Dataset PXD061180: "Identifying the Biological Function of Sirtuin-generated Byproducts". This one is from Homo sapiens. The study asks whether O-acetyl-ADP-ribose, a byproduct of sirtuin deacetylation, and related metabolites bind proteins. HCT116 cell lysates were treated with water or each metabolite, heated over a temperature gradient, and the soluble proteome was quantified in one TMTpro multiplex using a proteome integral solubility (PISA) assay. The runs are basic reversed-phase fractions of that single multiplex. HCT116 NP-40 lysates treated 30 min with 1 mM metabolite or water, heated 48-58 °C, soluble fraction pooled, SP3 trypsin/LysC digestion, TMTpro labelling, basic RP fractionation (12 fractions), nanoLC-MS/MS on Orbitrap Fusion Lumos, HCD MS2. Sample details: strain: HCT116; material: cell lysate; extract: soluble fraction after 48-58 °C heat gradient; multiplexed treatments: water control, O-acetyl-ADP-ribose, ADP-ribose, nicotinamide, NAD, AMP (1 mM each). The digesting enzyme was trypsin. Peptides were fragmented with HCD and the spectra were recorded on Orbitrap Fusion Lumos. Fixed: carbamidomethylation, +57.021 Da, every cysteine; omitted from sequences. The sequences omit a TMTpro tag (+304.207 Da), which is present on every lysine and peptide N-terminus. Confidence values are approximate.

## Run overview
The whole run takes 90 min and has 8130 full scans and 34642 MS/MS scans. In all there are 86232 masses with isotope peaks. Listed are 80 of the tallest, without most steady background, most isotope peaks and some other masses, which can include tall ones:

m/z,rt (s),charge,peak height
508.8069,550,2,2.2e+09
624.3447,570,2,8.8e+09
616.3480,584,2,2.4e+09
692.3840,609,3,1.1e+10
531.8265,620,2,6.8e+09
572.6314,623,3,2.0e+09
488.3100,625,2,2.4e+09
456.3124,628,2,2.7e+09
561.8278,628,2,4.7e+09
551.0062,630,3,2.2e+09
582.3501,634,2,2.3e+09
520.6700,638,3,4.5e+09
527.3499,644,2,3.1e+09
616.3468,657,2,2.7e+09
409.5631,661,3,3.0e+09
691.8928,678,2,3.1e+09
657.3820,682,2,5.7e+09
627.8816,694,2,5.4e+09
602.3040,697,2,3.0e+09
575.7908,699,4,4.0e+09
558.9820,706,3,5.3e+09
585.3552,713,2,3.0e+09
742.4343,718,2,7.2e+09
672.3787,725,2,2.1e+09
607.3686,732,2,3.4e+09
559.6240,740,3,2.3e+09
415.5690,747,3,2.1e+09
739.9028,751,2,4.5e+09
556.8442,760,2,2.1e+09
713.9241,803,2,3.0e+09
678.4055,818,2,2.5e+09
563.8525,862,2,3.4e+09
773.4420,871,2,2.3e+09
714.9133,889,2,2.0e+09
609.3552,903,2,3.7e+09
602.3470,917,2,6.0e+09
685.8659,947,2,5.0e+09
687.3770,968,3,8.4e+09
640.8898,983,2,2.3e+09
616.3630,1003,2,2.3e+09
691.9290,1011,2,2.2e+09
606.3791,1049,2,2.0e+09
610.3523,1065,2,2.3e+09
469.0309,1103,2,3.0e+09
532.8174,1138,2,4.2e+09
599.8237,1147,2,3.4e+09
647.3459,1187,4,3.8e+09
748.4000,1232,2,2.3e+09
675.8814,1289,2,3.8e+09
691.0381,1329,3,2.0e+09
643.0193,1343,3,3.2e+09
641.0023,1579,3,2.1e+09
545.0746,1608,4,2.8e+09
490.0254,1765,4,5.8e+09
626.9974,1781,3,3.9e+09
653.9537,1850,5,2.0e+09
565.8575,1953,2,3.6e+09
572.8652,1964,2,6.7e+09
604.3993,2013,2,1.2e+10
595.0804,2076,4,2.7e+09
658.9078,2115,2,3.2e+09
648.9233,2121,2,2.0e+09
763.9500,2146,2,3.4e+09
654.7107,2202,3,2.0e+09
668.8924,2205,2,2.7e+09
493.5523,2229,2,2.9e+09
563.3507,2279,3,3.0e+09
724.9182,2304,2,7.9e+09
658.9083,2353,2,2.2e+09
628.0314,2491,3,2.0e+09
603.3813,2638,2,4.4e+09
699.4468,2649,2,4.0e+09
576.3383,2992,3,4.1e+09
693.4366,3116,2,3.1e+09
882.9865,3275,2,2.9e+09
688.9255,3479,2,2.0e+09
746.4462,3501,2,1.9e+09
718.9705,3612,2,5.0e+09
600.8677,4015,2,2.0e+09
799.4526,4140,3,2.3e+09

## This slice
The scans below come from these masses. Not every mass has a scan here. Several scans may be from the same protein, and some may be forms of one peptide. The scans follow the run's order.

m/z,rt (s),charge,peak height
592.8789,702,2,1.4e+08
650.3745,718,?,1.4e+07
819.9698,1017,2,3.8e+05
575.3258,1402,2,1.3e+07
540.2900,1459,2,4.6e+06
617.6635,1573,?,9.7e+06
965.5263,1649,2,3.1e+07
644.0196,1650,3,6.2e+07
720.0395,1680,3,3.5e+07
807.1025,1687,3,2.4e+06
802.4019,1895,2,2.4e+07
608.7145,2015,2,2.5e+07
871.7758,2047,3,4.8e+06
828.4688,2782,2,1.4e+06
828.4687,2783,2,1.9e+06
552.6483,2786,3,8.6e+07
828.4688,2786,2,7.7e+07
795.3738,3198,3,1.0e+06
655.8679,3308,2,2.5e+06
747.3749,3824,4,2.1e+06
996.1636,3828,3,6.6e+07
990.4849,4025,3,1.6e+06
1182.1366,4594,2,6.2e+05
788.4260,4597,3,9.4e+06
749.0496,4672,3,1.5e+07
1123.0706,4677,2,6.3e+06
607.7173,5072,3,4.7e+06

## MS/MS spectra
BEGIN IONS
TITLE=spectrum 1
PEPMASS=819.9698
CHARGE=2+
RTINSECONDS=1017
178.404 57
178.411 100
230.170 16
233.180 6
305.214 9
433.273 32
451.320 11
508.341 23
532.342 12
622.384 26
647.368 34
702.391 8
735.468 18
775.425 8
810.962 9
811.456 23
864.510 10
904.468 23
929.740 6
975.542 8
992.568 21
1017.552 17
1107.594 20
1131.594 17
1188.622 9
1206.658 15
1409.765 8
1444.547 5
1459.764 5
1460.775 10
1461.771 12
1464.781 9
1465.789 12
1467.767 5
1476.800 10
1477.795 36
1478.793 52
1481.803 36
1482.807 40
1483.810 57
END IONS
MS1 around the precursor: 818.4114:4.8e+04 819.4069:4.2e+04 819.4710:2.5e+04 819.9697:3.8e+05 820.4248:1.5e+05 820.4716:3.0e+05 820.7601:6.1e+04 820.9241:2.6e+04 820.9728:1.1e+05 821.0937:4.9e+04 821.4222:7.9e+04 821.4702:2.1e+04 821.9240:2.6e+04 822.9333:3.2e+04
Interpreted peaks: b3+ 647.368, b1+ 433.273, y3+ 622.384, parent-NH3++ 811.456, y2+ 508.341, b5+ 904.468, y6+ 992.568, y7+ 1107.594, y4+ 735.468, b6+ 1017.552, b7+ 1131.594, y8+ 1206.658, b2+ 532.342, y1+ 451.320, y5+ 864.510, intact tag 305.214, parent-H2O++ 810.962, b8+ 1188.622, y6-NH3+ 975.542, b4+ 775.425
Sequence: QVDQELNGK
Match probability: 0.99
From: BCL2/adenovirus E1B 19 kDa protein-interacting protein 2 (BNIP2, Q12982)

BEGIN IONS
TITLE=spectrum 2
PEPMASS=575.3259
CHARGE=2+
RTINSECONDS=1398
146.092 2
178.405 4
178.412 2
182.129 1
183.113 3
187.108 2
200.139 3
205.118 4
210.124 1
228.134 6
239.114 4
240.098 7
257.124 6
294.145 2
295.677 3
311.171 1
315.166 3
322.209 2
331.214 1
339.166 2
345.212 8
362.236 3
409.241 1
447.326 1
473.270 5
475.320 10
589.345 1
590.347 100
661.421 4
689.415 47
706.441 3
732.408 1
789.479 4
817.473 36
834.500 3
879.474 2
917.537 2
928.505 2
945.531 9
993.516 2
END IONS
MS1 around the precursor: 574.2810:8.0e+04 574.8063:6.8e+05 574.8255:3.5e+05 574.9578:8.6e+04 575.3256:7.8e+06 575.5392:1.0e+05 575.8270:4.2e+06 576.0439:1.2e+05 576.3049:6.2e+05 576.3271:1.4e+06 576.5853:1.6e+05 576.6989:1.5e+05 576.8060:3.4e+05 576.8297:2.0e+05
Interpreted peaks: b3+ 590.347, b4+ 689.415, b5+ 817.473, b2+ 475.320, b6+ 945.531, VQ internal 228.134, QQ internal 257.124, y2+ 205.118, a4+ 661.421, a5+ 789.479, y3-H2O+ 315.166, b1+ 362.236, VQ-CO internal 200.139, y2-H2O+ 187.108, a6+ 917.537, b6-NH3+ 928.505, a2+ 447.326
Sequence: GIDVQQVS
Match probability: 0.99
From: Eukaryotic initiation factor 4A-I (EIF4A1, P60842) (or a close relative)

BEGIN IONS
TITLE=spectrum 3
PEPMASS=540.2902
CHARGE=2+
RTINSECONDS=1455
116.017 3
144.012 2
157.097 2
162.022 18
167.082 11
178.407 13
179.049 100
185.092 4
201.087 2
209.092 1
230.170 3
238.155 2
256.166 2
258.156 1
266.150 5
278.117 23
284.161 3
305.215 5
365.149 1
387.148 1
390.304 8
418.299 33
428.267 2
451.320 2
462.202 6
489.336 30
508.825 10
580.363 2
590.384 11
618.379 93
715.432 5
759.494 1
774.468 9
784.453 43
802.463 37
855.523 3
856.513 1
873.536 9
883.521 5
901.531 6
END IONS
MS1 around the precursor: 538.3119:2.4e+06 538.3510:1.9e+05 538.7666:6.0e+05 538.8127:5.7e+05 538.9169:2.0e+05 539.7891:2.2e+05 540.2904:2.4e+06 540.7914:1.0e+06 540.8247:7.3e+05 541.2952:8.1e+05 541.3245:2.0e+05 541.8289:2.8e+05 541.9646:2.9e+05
Interpreted peaks: y1+ 179.049, b3+ 618.379, b5-H2O+ 784.453, b5+ 802.463, b1+ 418.299, b2+ 489.336, y2+ 278.117, a3+ 590.384, PS-H2O internal 167.082, a5+ 774.468, a6+ 873.536, a1+ 390.304, y4+ 462.202, b6+ 901.531, b4+ 715.432, b6-H2O+ 883.521, PSV-H2O internal 266.150, intact tag 305.215, PS internal 185.092, PSV internal 284.161, PS-CO internal 157.097, AE internal 201.087, y3+ 365.149
Sequence: IAEPSVC
Match probability: 0.99
From: DNA replication licensing factor MCM4 (MCM4, P33991)

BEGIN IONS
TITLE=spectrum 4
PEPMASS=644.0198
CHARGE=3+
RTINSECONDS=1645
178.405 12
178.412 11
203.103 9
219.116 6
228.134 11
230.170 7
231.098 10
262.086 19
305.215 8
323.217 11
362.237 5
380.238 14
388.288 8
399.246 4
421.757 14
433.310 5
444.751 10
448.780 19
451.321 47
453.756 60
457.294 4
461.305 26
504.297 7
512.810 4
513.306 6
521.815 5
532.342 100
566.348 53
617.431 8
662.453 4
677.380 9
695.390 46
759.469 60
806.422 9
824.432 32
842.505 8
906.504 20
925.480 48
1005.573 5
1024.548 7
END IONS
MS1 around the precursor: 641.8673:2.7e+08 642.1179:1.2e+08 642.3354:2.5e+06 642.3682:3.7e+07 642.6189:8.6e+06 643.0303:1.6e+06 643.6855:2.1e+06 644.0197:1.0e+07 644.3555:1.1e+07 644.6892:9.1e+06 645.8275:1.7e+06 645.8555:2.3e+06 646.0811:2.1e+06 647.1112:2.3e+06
Interpreted peaks: b3+ 532.342, b5+ 759.469, y2+ 566.348, y5+ 925.480, y1+ 451.321, y3+ 695.390, y4+ 824.432, b2+ 461.305, b6+ 906.504, NM[+15.9949] internal 262.086, IN internal 228.134, TE internal 231.098, y3-H2O+ 677.380, y4-H2O+ 806.422, TE-CO internal 203.103, b6-CH4SO+ 842.505, intact tag 305.215, y6+ 1024.548, a2+ 433.310, b7+ 1005.573, b1+ 362.237
Sequence: GVAINM[+15.9949]VTEEDK
Match probability: 0.99
From: Eukaryotic initiation factor 4A-I (EIF4A1, P60842)

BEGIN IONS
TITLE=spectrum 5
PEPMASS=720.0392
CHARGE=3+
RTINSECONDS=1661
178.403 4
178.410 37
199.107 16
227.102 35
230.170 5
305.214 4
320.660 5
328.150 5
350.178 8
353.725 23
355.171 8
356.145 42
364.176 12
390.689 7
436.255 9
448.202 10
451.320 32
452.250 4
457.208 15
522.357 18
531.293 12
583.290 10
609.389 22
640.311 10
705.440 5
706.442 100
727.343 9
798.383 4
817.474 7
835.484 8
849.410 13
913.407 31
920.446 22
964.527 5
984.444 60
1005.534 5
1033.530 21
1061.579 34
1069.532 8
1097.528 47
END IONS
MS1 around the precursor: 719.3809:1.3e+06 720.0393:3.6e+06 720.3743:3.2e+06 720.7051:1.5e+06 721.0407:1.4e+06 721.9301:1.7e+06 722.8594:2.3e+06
Interpreted peaks: y4+ 706.442, b7+ 984.444, b8+ 1097.528, PEE internal 356.145, PE internal 227.102, y7+ 1061.579, y1+ 451.320, b6+ 913.407, y4++ 353.725, b7-CH4SO+ 920.446, y3+ 609.389, b8-CH4SO+ 1033.530, y2+ 522.357, PE-CO internal 199.107, b6-CH4SO+ 849.410, y7++ 531.293, b2+ 583.290, b3+ 640.311, b4+ 727.343, a8+ 1069.532, y5+ 835.484, y5-H2O+ 817.474, y6+ 964.527, b5+ 798.383, intact tag 305.214, b1+ 452.250
Sequence: M[+15.9949]MGSADALPEEPSAK
Match probability: 0.60
Alternative assignments: MM[+15.9949]GSADALPEEPSAK (0.40)
From: Ubiquitin carboxyl-terminal hydrolase 14 (USP14, P54578)

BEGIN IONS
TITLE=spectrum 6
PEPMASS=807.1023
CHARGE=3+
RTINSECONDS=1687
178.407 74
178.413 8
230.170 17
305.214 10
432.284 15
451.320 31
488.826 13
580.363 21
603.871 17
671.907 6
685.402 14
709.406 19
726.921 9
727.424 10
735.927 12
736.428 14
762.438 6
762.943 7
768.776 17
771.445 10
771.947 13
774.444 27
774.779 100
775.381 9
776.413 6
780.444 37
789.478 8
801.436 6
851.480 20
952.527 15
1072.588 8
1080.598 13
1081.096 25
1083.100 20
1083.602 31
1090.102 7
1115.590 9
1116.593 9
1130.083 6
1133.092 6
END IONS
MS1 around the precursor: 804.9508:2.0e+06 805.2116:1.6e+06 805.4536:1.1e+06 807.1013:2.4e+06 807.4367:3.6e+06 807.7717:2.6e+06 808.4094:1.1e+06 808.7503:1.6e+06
Interpreted peaks: y4+ 780.444, y1+ 451.320, parent-H3PO4+++ 774.444, y2+ 580.363, y5+ 851.480, y3+ 709.406, b6-H3PO4++ 603.871, b3-H3PO4++ 432.284, y6+ 952.527, b7-H3PO4++ 685.402, b8-H3PO4++ isotope 736.428, b9-H3PO4++ isotope 771.947, b4-H3PO4++ 488.826, b8-H3PO4++ 735.927, b9-H3PO4++ 771.445, intact tag 305.214, y7+ isotope 1116.593, y7+ 1115.590, y4-H2O+ 762.438
Sequence: KGS[+79.9663]ITEYTAAEEK
Match probability: 0.98
From: BCL2/adenovirus E1B 19 kDa protein-interacting protein 2 (BNIP2, Q12982)

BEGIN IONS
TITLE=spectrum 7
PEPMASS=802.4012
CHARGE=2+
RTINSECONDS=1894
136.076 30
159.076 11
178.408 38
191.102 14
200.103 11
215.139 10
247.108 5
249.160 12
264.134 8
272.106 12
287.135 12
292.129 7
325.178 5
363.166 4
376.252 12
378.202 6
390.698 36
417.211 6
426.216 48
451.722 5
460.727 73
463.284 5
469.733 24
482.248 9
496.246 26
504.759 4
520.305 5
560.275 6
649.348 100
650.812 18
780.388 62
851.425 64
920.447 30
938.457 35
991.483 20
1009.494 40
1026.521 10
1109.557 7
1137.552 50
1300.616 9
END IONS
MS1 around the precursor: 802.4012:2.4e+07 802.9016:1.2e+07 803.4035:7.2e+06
Interpreted peaks: b4+ 649.348, b6+ 851.425, b5+ 780.388, b9+ 1137.552, b8+ 1009.494, b7+ 938.457, b7-H2O+ 920.447, immonium Y 136.076, b8-H2O+ 991.483, y2+ 191.102, SAQ internal 287.135, b1+ 376.252, AQ internal 200.103, AS internal 159.076, IT internal 215.139, b10+ 1300.616, QY-CO internal 264.134, a9+ 1109.557, QY internal 292.129, YIT internal 378.202, b2+ 463.284, b3+ 520.305, AQY internal 363.166
Sequence: ASGEMASAQYITA
Match probability: 0.99
From: Ubiquitin carboxyl-terminal hydrolase 14 (USP14, P54578)

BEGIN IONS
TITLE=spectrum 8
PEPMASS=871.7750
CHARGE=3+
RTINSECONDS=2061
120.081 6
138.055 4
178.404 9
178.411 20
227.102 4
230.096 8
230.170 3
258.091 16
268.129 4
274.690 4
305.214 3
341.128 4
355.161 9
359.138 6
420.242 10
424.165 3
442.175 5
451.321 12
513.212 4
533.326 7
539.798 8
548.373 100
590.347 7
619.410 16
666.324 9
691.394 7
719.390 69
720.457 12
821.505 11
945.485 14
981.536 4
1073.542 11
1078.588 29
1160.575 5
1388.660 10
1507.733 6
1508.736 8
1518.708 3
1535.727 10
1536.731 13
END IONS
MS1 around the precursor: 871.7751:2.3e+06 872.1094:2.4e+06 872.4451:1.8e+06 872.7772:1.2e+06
Interpreted peaks: y2+ 548.373, b4+ 719.390, y7+ 1078.588, y3+ 619.410, PC internal 258.091, b6+ 945.485, b12+ isotope 1536.731, y4+ 720.457, y1+ 451.321, b7+ 1073.542, y5+ 821.505, b11+ 1388.660, b12+ 1535.727, b1+ 420.242, PEQ internal 355.161, a12+ isotope 1508.736, y7++ 539.798, PC-CO internal 230.096, b2+ 533.326, b3+ 590.347, a4+ 691.394, immonium F 120.081, a12+ 1507.733, PCT internal 359.138, b8+ 1160.575, EP internal 227.102, y2++ 274.690, PCT-H2O internal 341.128, y6+ 981.536, intact tag 305.214, b12-NH3+ 1518.708
Sequence: DLGEPEQSNGGFPCTTAPK
Match probability: 0.99
From: Endophilin-A2 (SH3GL1, Q99961)

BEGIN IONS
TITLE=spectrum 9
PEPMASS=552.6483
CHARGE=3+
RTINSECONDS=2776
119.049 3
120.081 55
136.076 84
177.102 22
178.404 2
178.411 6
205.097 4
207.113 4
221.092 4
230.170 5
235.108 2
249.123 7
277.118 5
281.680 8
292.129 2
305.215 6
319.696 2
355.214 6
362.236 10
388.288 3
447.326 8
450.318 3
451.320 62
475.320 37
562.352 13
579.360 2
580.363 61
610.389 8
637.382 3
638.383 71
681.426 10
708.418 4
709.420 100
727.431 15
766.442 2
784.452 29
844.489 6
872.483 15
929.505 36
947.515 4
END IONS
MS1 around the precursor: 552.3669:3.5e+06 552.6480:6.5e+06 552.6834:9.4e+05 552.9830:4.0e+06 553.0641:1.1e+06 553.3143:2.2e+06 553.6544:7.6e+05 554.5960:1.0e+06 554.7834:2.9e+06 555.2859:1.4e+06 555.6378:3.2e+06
Interpreted peaks: b4+ 709.420, immonium Y 136.076, b3+ 638.383, y1+ 451.320, y2+ 580.363, immonium F 120.081, b2+ 475.320, b6+ 929.505, y4+ 784.452, GF-CO internal 177.102, y3+ 727.431, b5+ 872.483, y2-H2O+ 562.352, b1+ 362.236, a4+ 681.426, y2-H2O++ 281.680, a2+ 447.326, a3+ 610.389, FE-CO internal 249.123, intact tag 305.215, y3-H2O++ 355.214, a5+ 844.489, FE internal 277.118, GF internal 205.097, YG internal 221.092, YA-CO internal 207.113, y5+ 947.515, y4-H2O+ 766.442, YA internal 235.108, AYG internal 292.129
Sequence: GIYAYGFEK
Match probability: 0.99
From: Eukaryotic initiation factor 4A-I (EIF4A1, P60842) (or a close relative)

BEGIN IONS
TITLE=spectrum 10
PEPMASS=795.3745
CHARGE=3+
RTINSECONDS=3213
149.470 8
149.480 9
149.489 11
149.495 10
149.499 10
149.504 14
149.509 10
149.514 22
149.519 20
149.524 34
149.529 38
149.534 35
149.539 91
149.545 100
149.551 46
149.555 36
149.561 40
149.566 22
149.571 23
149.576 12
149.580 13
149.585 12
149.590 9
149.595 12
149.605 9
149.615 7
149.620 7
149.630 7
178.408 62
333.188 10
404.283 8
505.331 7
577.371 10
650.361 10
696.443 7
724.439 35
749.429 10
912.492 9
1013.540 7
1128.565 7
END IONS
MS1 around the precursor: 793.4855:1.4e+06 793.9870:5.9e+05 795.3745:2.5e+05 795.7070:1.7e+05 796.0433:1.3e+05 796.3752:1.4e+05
Interpreted peaks: y7+ 749.429, y6+ 650.361, y3+ 333.188, y8+ 912.492, b1+ 404.283, b2+ 505.331, y9+ 1013.540, y10+ 1128.565
Sequence: VTM[+15.9949]NDEDMDTYVFAVGTR
Match probability: 0.55
Alternative assignments: VTMNDEDM[+15.9949]DTYVFAVGTR (0.35)
From: PAT complex subunit CCDC47 (CCDC47, Q96A33)

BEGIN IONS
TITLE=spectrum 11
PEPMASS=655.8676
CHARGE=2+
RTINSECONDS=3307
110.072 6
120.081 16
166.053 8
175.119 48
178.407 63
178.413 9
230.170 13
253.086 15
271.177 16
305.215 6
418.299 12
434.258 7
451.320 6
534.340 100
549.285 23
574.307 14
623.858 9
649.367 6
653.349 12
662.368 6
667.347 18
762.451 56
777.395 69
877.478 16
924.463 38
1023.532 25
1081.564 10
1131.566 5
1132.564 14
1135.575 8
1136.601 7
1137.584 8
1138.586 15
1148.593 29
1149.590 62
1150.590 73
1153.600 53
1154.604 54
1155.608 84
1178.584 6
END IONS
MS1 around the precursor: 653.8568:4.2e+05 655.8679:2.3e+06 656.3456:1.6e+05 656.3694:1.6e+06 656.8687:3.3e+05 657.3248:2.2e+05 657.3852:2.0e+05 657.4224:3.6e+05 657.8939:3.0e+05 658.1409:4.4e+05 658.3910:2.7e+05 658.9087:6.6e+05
Interpreted peaks: y4+ 534.340, b4+ 777.395, y6+ 762.451, y1+ 175.119, b5+ 924.463, b6+ 1023.532, b2+ 549.285, y7+ 877.478, immonium F 120.081, y2-NH3+ 271.177, b1+ 434.258, y5+ 649.367, intact tag 305.215, b3+ 662.368
Sequence: EDLDFVLR
Match probability: 0.99
From: Multidrug resistance-associated protein 1 (ABCC1, P33527)

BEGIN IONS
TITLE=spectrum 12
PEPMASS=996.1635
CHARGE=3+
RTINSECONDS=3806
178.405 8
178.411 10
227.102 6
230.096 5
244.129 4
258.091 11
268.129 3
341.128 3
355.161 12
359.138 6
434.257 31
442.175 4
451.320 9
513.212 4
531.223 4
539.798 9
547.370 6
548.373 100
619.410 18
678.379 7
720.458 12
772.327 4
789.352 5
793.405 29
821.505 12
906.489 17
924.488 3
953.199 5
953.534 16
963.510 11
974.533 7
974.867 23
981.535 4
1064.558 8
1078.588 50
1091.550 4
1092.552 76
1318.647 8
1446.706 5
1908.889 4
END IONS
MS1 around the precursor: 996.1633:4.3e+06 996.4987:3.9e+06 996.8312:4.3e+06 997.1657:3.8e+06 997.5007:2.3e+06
Against scan 8, this peptide measures about 373.17 Da heavier. Shared peaks include scan 8's y1+, y2+, y3+, y4+, y5+, y6+, y7+ and y7++. Moved by the same mass: scan 8's b1+ to 793.405 (b4+ here), b2+ to 906.489 (b5+ here), b3+ to 963.510 (b6+ here), b4+ to 1092.552 (b7+ here), b6+ to 1318.647 (b9+ here).
Interpreted peaks: y2+ 548.373, b7+ 1092.552, y7+ 1078.588, b1+ 434.257, b4+ 793.405, y3+ 619.410, b5+ 906.489, y5+ 821.505, PEQ internal 355.161, y4+ 720.458, b6+ 963.510, PC internal 258.091, y7++ 539.798, y1+ 451.320, a7+ 1064.558, b9+ 1318.647, b3+ 678.379, PCT internal 359.138, EP internal 227.102, b10+ 1446.706, PC-CO internal 230.096, b15+ 1908.889, PCTTA internal 531.223, y6+ 981.535, PCT-H2O internal 341.128
Sequence: EPFDLGEPEQSNGGFPCTTAPK
Match probability: 0.99
From: Endophilin-A2 (SH3GL1, Q99961)

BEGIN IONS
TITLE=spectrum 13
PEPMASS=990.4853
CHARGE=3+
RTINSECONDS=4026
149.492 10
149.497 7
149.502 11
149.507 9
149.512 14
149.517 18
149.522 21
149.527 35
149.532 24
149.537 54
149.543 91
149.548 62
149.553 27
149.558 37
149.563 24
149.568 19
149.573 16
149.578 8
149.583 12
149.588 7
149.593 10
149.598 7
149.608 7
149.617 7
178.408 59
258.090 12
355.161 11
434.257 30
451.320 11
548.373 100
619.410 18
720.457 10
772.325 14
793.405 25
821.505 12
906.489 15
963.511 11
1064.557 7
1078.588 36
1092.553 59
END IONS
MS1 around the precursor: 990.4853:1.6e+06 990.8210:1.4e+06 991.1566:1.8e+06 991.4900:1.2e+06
Interpreted peaks: y2+ 548.373, b7+ 1092.553, y7+ 1078.588, b1+ 434.257, b4+ 793.405, y3+ 619.410, b5+ 906.489, y5+ 821.505, y1+ 451.320, b6+ 963.511, PEQ internal 355.161, y4+ 720.457, a7+ 1064.557
Sequence: EPFDLGEPEQSN[-17.0265]GGFPCTTAPK
Match probability: 0.50
Alternative assignments: EPFDLGEPEQ[-17.0265]SNGGFPCTTAPK (0.20)
From: Endophilin-A2 (SH3GL1, Q99961), if the peptide is right

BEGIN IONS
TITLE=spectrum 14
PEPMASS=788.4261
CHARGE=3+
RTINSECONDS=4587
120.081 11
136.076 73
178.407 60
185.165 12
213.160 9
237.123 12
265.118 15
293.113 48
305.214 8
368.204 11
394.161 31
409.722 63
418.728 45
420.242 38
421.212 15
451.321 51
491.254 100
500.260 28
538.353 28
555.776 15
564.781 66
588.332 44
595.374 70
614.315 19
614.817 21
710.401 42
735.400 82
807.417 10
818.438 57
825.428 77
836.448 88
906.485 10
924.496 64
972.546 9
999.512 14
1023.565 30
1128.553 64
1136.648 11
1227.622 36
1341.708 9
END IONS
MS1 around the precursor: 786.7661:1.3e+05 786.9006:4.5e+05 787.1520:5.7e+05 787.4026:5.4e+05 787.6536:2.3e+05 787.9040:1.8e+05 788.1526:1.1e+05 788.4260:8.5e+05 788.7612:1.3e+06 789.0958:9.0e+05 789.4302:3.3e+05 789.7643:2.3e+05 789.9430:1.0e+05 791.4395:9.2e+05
Interpreted peaks: b5+ 836.448, b4+ 735.400, y5+ 825.428, immonium Y 136.076, y3+ 595.374, b7+ 1128.553, y6+ 924.496, b5-H2O+ 818.438, y1+ 451.321, YE internal 293.113, b3+ 588.332, y4+ 710.401, b1+ 420.242, b8+ 1227.622, TYE internal 394.161, y7+ 1023.565, y2+ 538.353, TY internal 265.118, b6+ 999.512, VI-CO internal 185.165, TY-CO internal 237.123, y8+ 1136.648, immonium F 120.081, y5-H2O+ 807.417, y6-H2O+ 906.485, VI internal 213.160, intact tag 305.214
Sequence: DPAFTYEVIVVDDGSK
Match probability: 0.99
From: Dolichyl-phosphate beta-glucosyltransferase (ALG5, Q9Y673)

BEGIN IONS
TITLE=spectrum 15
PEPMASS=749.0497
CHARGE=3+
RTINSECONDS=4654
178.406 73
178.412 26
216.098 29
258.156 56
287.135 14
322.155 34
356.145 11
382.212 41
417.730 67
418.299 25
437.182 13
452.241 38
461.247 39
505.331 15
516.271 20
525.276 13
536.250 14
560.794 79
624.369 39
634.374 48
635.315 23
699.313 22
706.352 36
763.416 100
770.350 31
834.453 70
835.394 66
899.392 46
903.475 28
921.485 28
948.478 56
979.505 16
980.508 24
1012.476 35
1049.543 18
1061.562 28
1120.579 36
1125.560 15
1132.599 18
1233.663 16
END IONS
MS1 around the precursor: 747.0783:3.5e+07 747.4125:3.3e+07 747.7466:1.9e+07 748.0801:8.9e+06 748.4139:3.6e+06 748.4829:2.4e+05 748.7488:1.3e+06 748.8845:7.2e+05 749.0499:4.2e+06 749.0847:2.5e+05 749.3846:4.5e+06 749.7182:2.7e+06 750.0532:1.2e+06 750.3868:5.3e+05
Interpreted peaks: b4+ 763.416, b5+ 834.453, y7-CH4SO+ 835.394, y2-CH4SO+ 258.156, y8-CH4SO+ 948.478, b3+ 634.374, y7+ 899.392, b8+ 1120.579, y12++ 706.352, y8+ 1012.476, y2+ 322.155, y6+ 770.350, SQ internal 216.098, b6+ 921.485, y9-CH4SO+ 1061.562, b6-H2O+ 903.475, b1+ 418.299, y5-CH4SO+ 635.315, y5+ 699.313, y10-CH4SO+ 1132.599, b7+ 1049.543, b9+ 1233.663, y9+ 1125.560, b2+ 505.331, y4+ 536.250, ASQ internal 287.135, y3+ 437.182
Sequence: LSEEASQALIEAYVDM[+15.9949]R
Match probability: 0.99
From: DNA replication licensing factor MCM4 (MCM4, P33991)

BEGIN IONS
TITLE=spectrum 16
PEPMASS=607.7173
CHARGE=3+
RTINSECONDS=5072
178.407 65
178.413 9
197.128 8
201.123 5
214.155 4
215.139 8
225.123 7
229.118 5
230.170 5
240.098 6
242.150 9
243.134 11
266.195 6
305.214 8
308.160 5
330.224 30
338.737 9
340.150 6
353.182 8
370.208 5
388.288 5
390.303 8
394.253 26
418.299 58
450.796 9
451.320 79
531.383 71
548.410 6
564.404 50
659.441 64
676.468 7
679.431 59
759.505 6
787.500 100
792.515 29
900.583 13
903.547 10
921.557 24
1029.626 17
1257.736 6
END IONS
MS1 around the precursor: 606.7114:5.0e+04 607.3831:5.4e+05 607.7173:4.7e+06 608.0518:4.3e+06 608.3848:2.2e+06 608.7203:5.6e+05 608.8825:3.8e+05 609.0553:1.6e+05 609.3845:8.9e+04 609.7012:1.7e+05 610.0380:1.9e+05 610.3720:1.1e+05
Interpreted peaks: b4+ 787.500, y1+ 451.320, b2+ 531.383, b3+ 659.441, y3+ 679.431, b1+ 418.299, y2+ 564.404, y4+ 792.515, y5+ 921.557, b6+ 1029.626, b5+ 900.583, IE internal 243.134, y5-H2O+ 903.547, LQ internal 242.150, intact tag 305.214, IE-CO internal 215.139, a1+ 390.303, IE-H2O internal 225.123, a4+ 759.505, b8+ 1257.736, LQQ internal 370.208, LD-CO internal 201.123, LD internal 229.118, LQ-CO internal 214.155
Sequence: ILQQIELDLK
Match probability: 0.99
From: Eukaryotic initiation factor 4A-I (EIF4A1, P60842)

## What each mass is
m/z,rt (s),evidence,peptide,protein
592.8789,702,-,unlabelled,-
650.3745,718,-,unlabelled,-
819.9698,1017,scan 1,QVDQELNGK,BNIP2
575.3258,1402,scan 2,GIDVQQVS,EIF4A1 (or a close relative)
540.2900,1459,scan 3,IAEPSVC,MCM4
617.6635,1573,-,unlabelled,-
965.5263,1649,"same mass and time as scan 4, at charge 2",GVAINM[+15.9949]VTEEDK,EIF4A1
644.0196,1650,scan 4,GVAINM[+15.9949]VTEEDK,EIF4A1
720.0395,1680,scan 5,M[+15.9949]MGSADALPEEPSAK (site uncertain),USP14
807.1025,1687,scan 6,KGS[+79.9663]ITEYTAAEEK,BNIP2
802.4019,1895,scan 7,ASGEMASAQYITA,USP14
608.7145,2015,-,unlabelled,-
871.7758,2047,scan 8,DLGEPEQSNGGFPCTTAPK,SH3GL1
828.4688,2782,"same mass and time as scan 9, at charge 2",GIYAYGFEK,EIF4A1 (or a close relative)
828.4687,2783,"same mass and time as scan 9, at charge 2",GIYAYGFEK,EIF4A1 (or a close relative)
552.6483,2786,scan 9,GIYAYGFEK,EIF4A1 (or a close relative)
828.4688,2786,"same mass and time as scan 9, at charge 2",GIYAYGFEK,EIF4A1 (or a close relative)
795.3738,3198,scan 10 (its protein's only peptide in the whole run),VTM[+15.9949]NDEDMDTYVFAVGTR (site uncertain),CCDC47 (rests on one peptide)
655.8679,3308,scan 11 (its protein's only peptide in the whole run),EDLDFVLR,ABCC1 (rests on one peptide)
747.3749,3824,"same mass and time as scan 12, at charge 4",EPFDLGEPEQSNGGFPCTTAPK,SH3GL1
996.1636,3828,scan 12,EPFDLGEPEQSNGGFPCTTAPK,SH3GL1
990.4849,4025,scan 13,EPFDLGEPEQSN[-17.0265]GGFPCTTAPK (only a guess),"SH3GL1, if the peptide is right"
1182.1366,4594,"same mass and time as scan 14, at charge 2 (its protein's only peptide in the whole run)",DPAFTYEVIVVDDGSK,ALG5 (rests on one peptide)
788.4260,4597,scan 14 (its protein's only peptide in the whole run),DPAFTYEVIVVDDGSK,ALG5 (rests on one peptide)
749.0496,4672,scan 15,LSEEASQALIEAYVDM[+15.9949]R,MCM4
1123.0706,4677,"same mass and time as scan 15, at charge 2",LSEEASQALIEAYVDM[+15.9949]R,MCM4
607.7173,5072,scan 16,ILQQIELDLK,EIF4A1

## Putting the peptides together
- Scans 1 and 6: 2 peptides of BCL2/adenovirus E1B 19 kDa protein-interacting protein 2 (BNIP2, Q12982). These scans cover residues 112-124 and 298-306 of its 314 residues.
- Scans 2, 4, 9 and 16: 4 peptides of Eukaryotic initiation factor 4A-I (EIF4A1, P60842). These scans cover residues 46-54, 90-99, 335-342 and 370-381 of its 406 residues. 2 of the peptides could also come from a close relative.
- Scans 3 and 15: 2 peptides of DNA replication licensing factor MCM4 (MCM4, P33991). These scans cover residues 322-328 and 702-718 of its 863 residues.
- Scans 5 and 7: 2 peptides of Ubiquitin carboxyl-terminal hydrolase 14 (USP14, P54578). These scans cover residues 71-85 and 142-154 of its 494 residues.
- Scans 8 and 12: 2 peptides of Endophilin-A2 (SH3GL1, Q99961). These scans cover residues 261-282 of its 368 residues. Scan 13 may belong here too.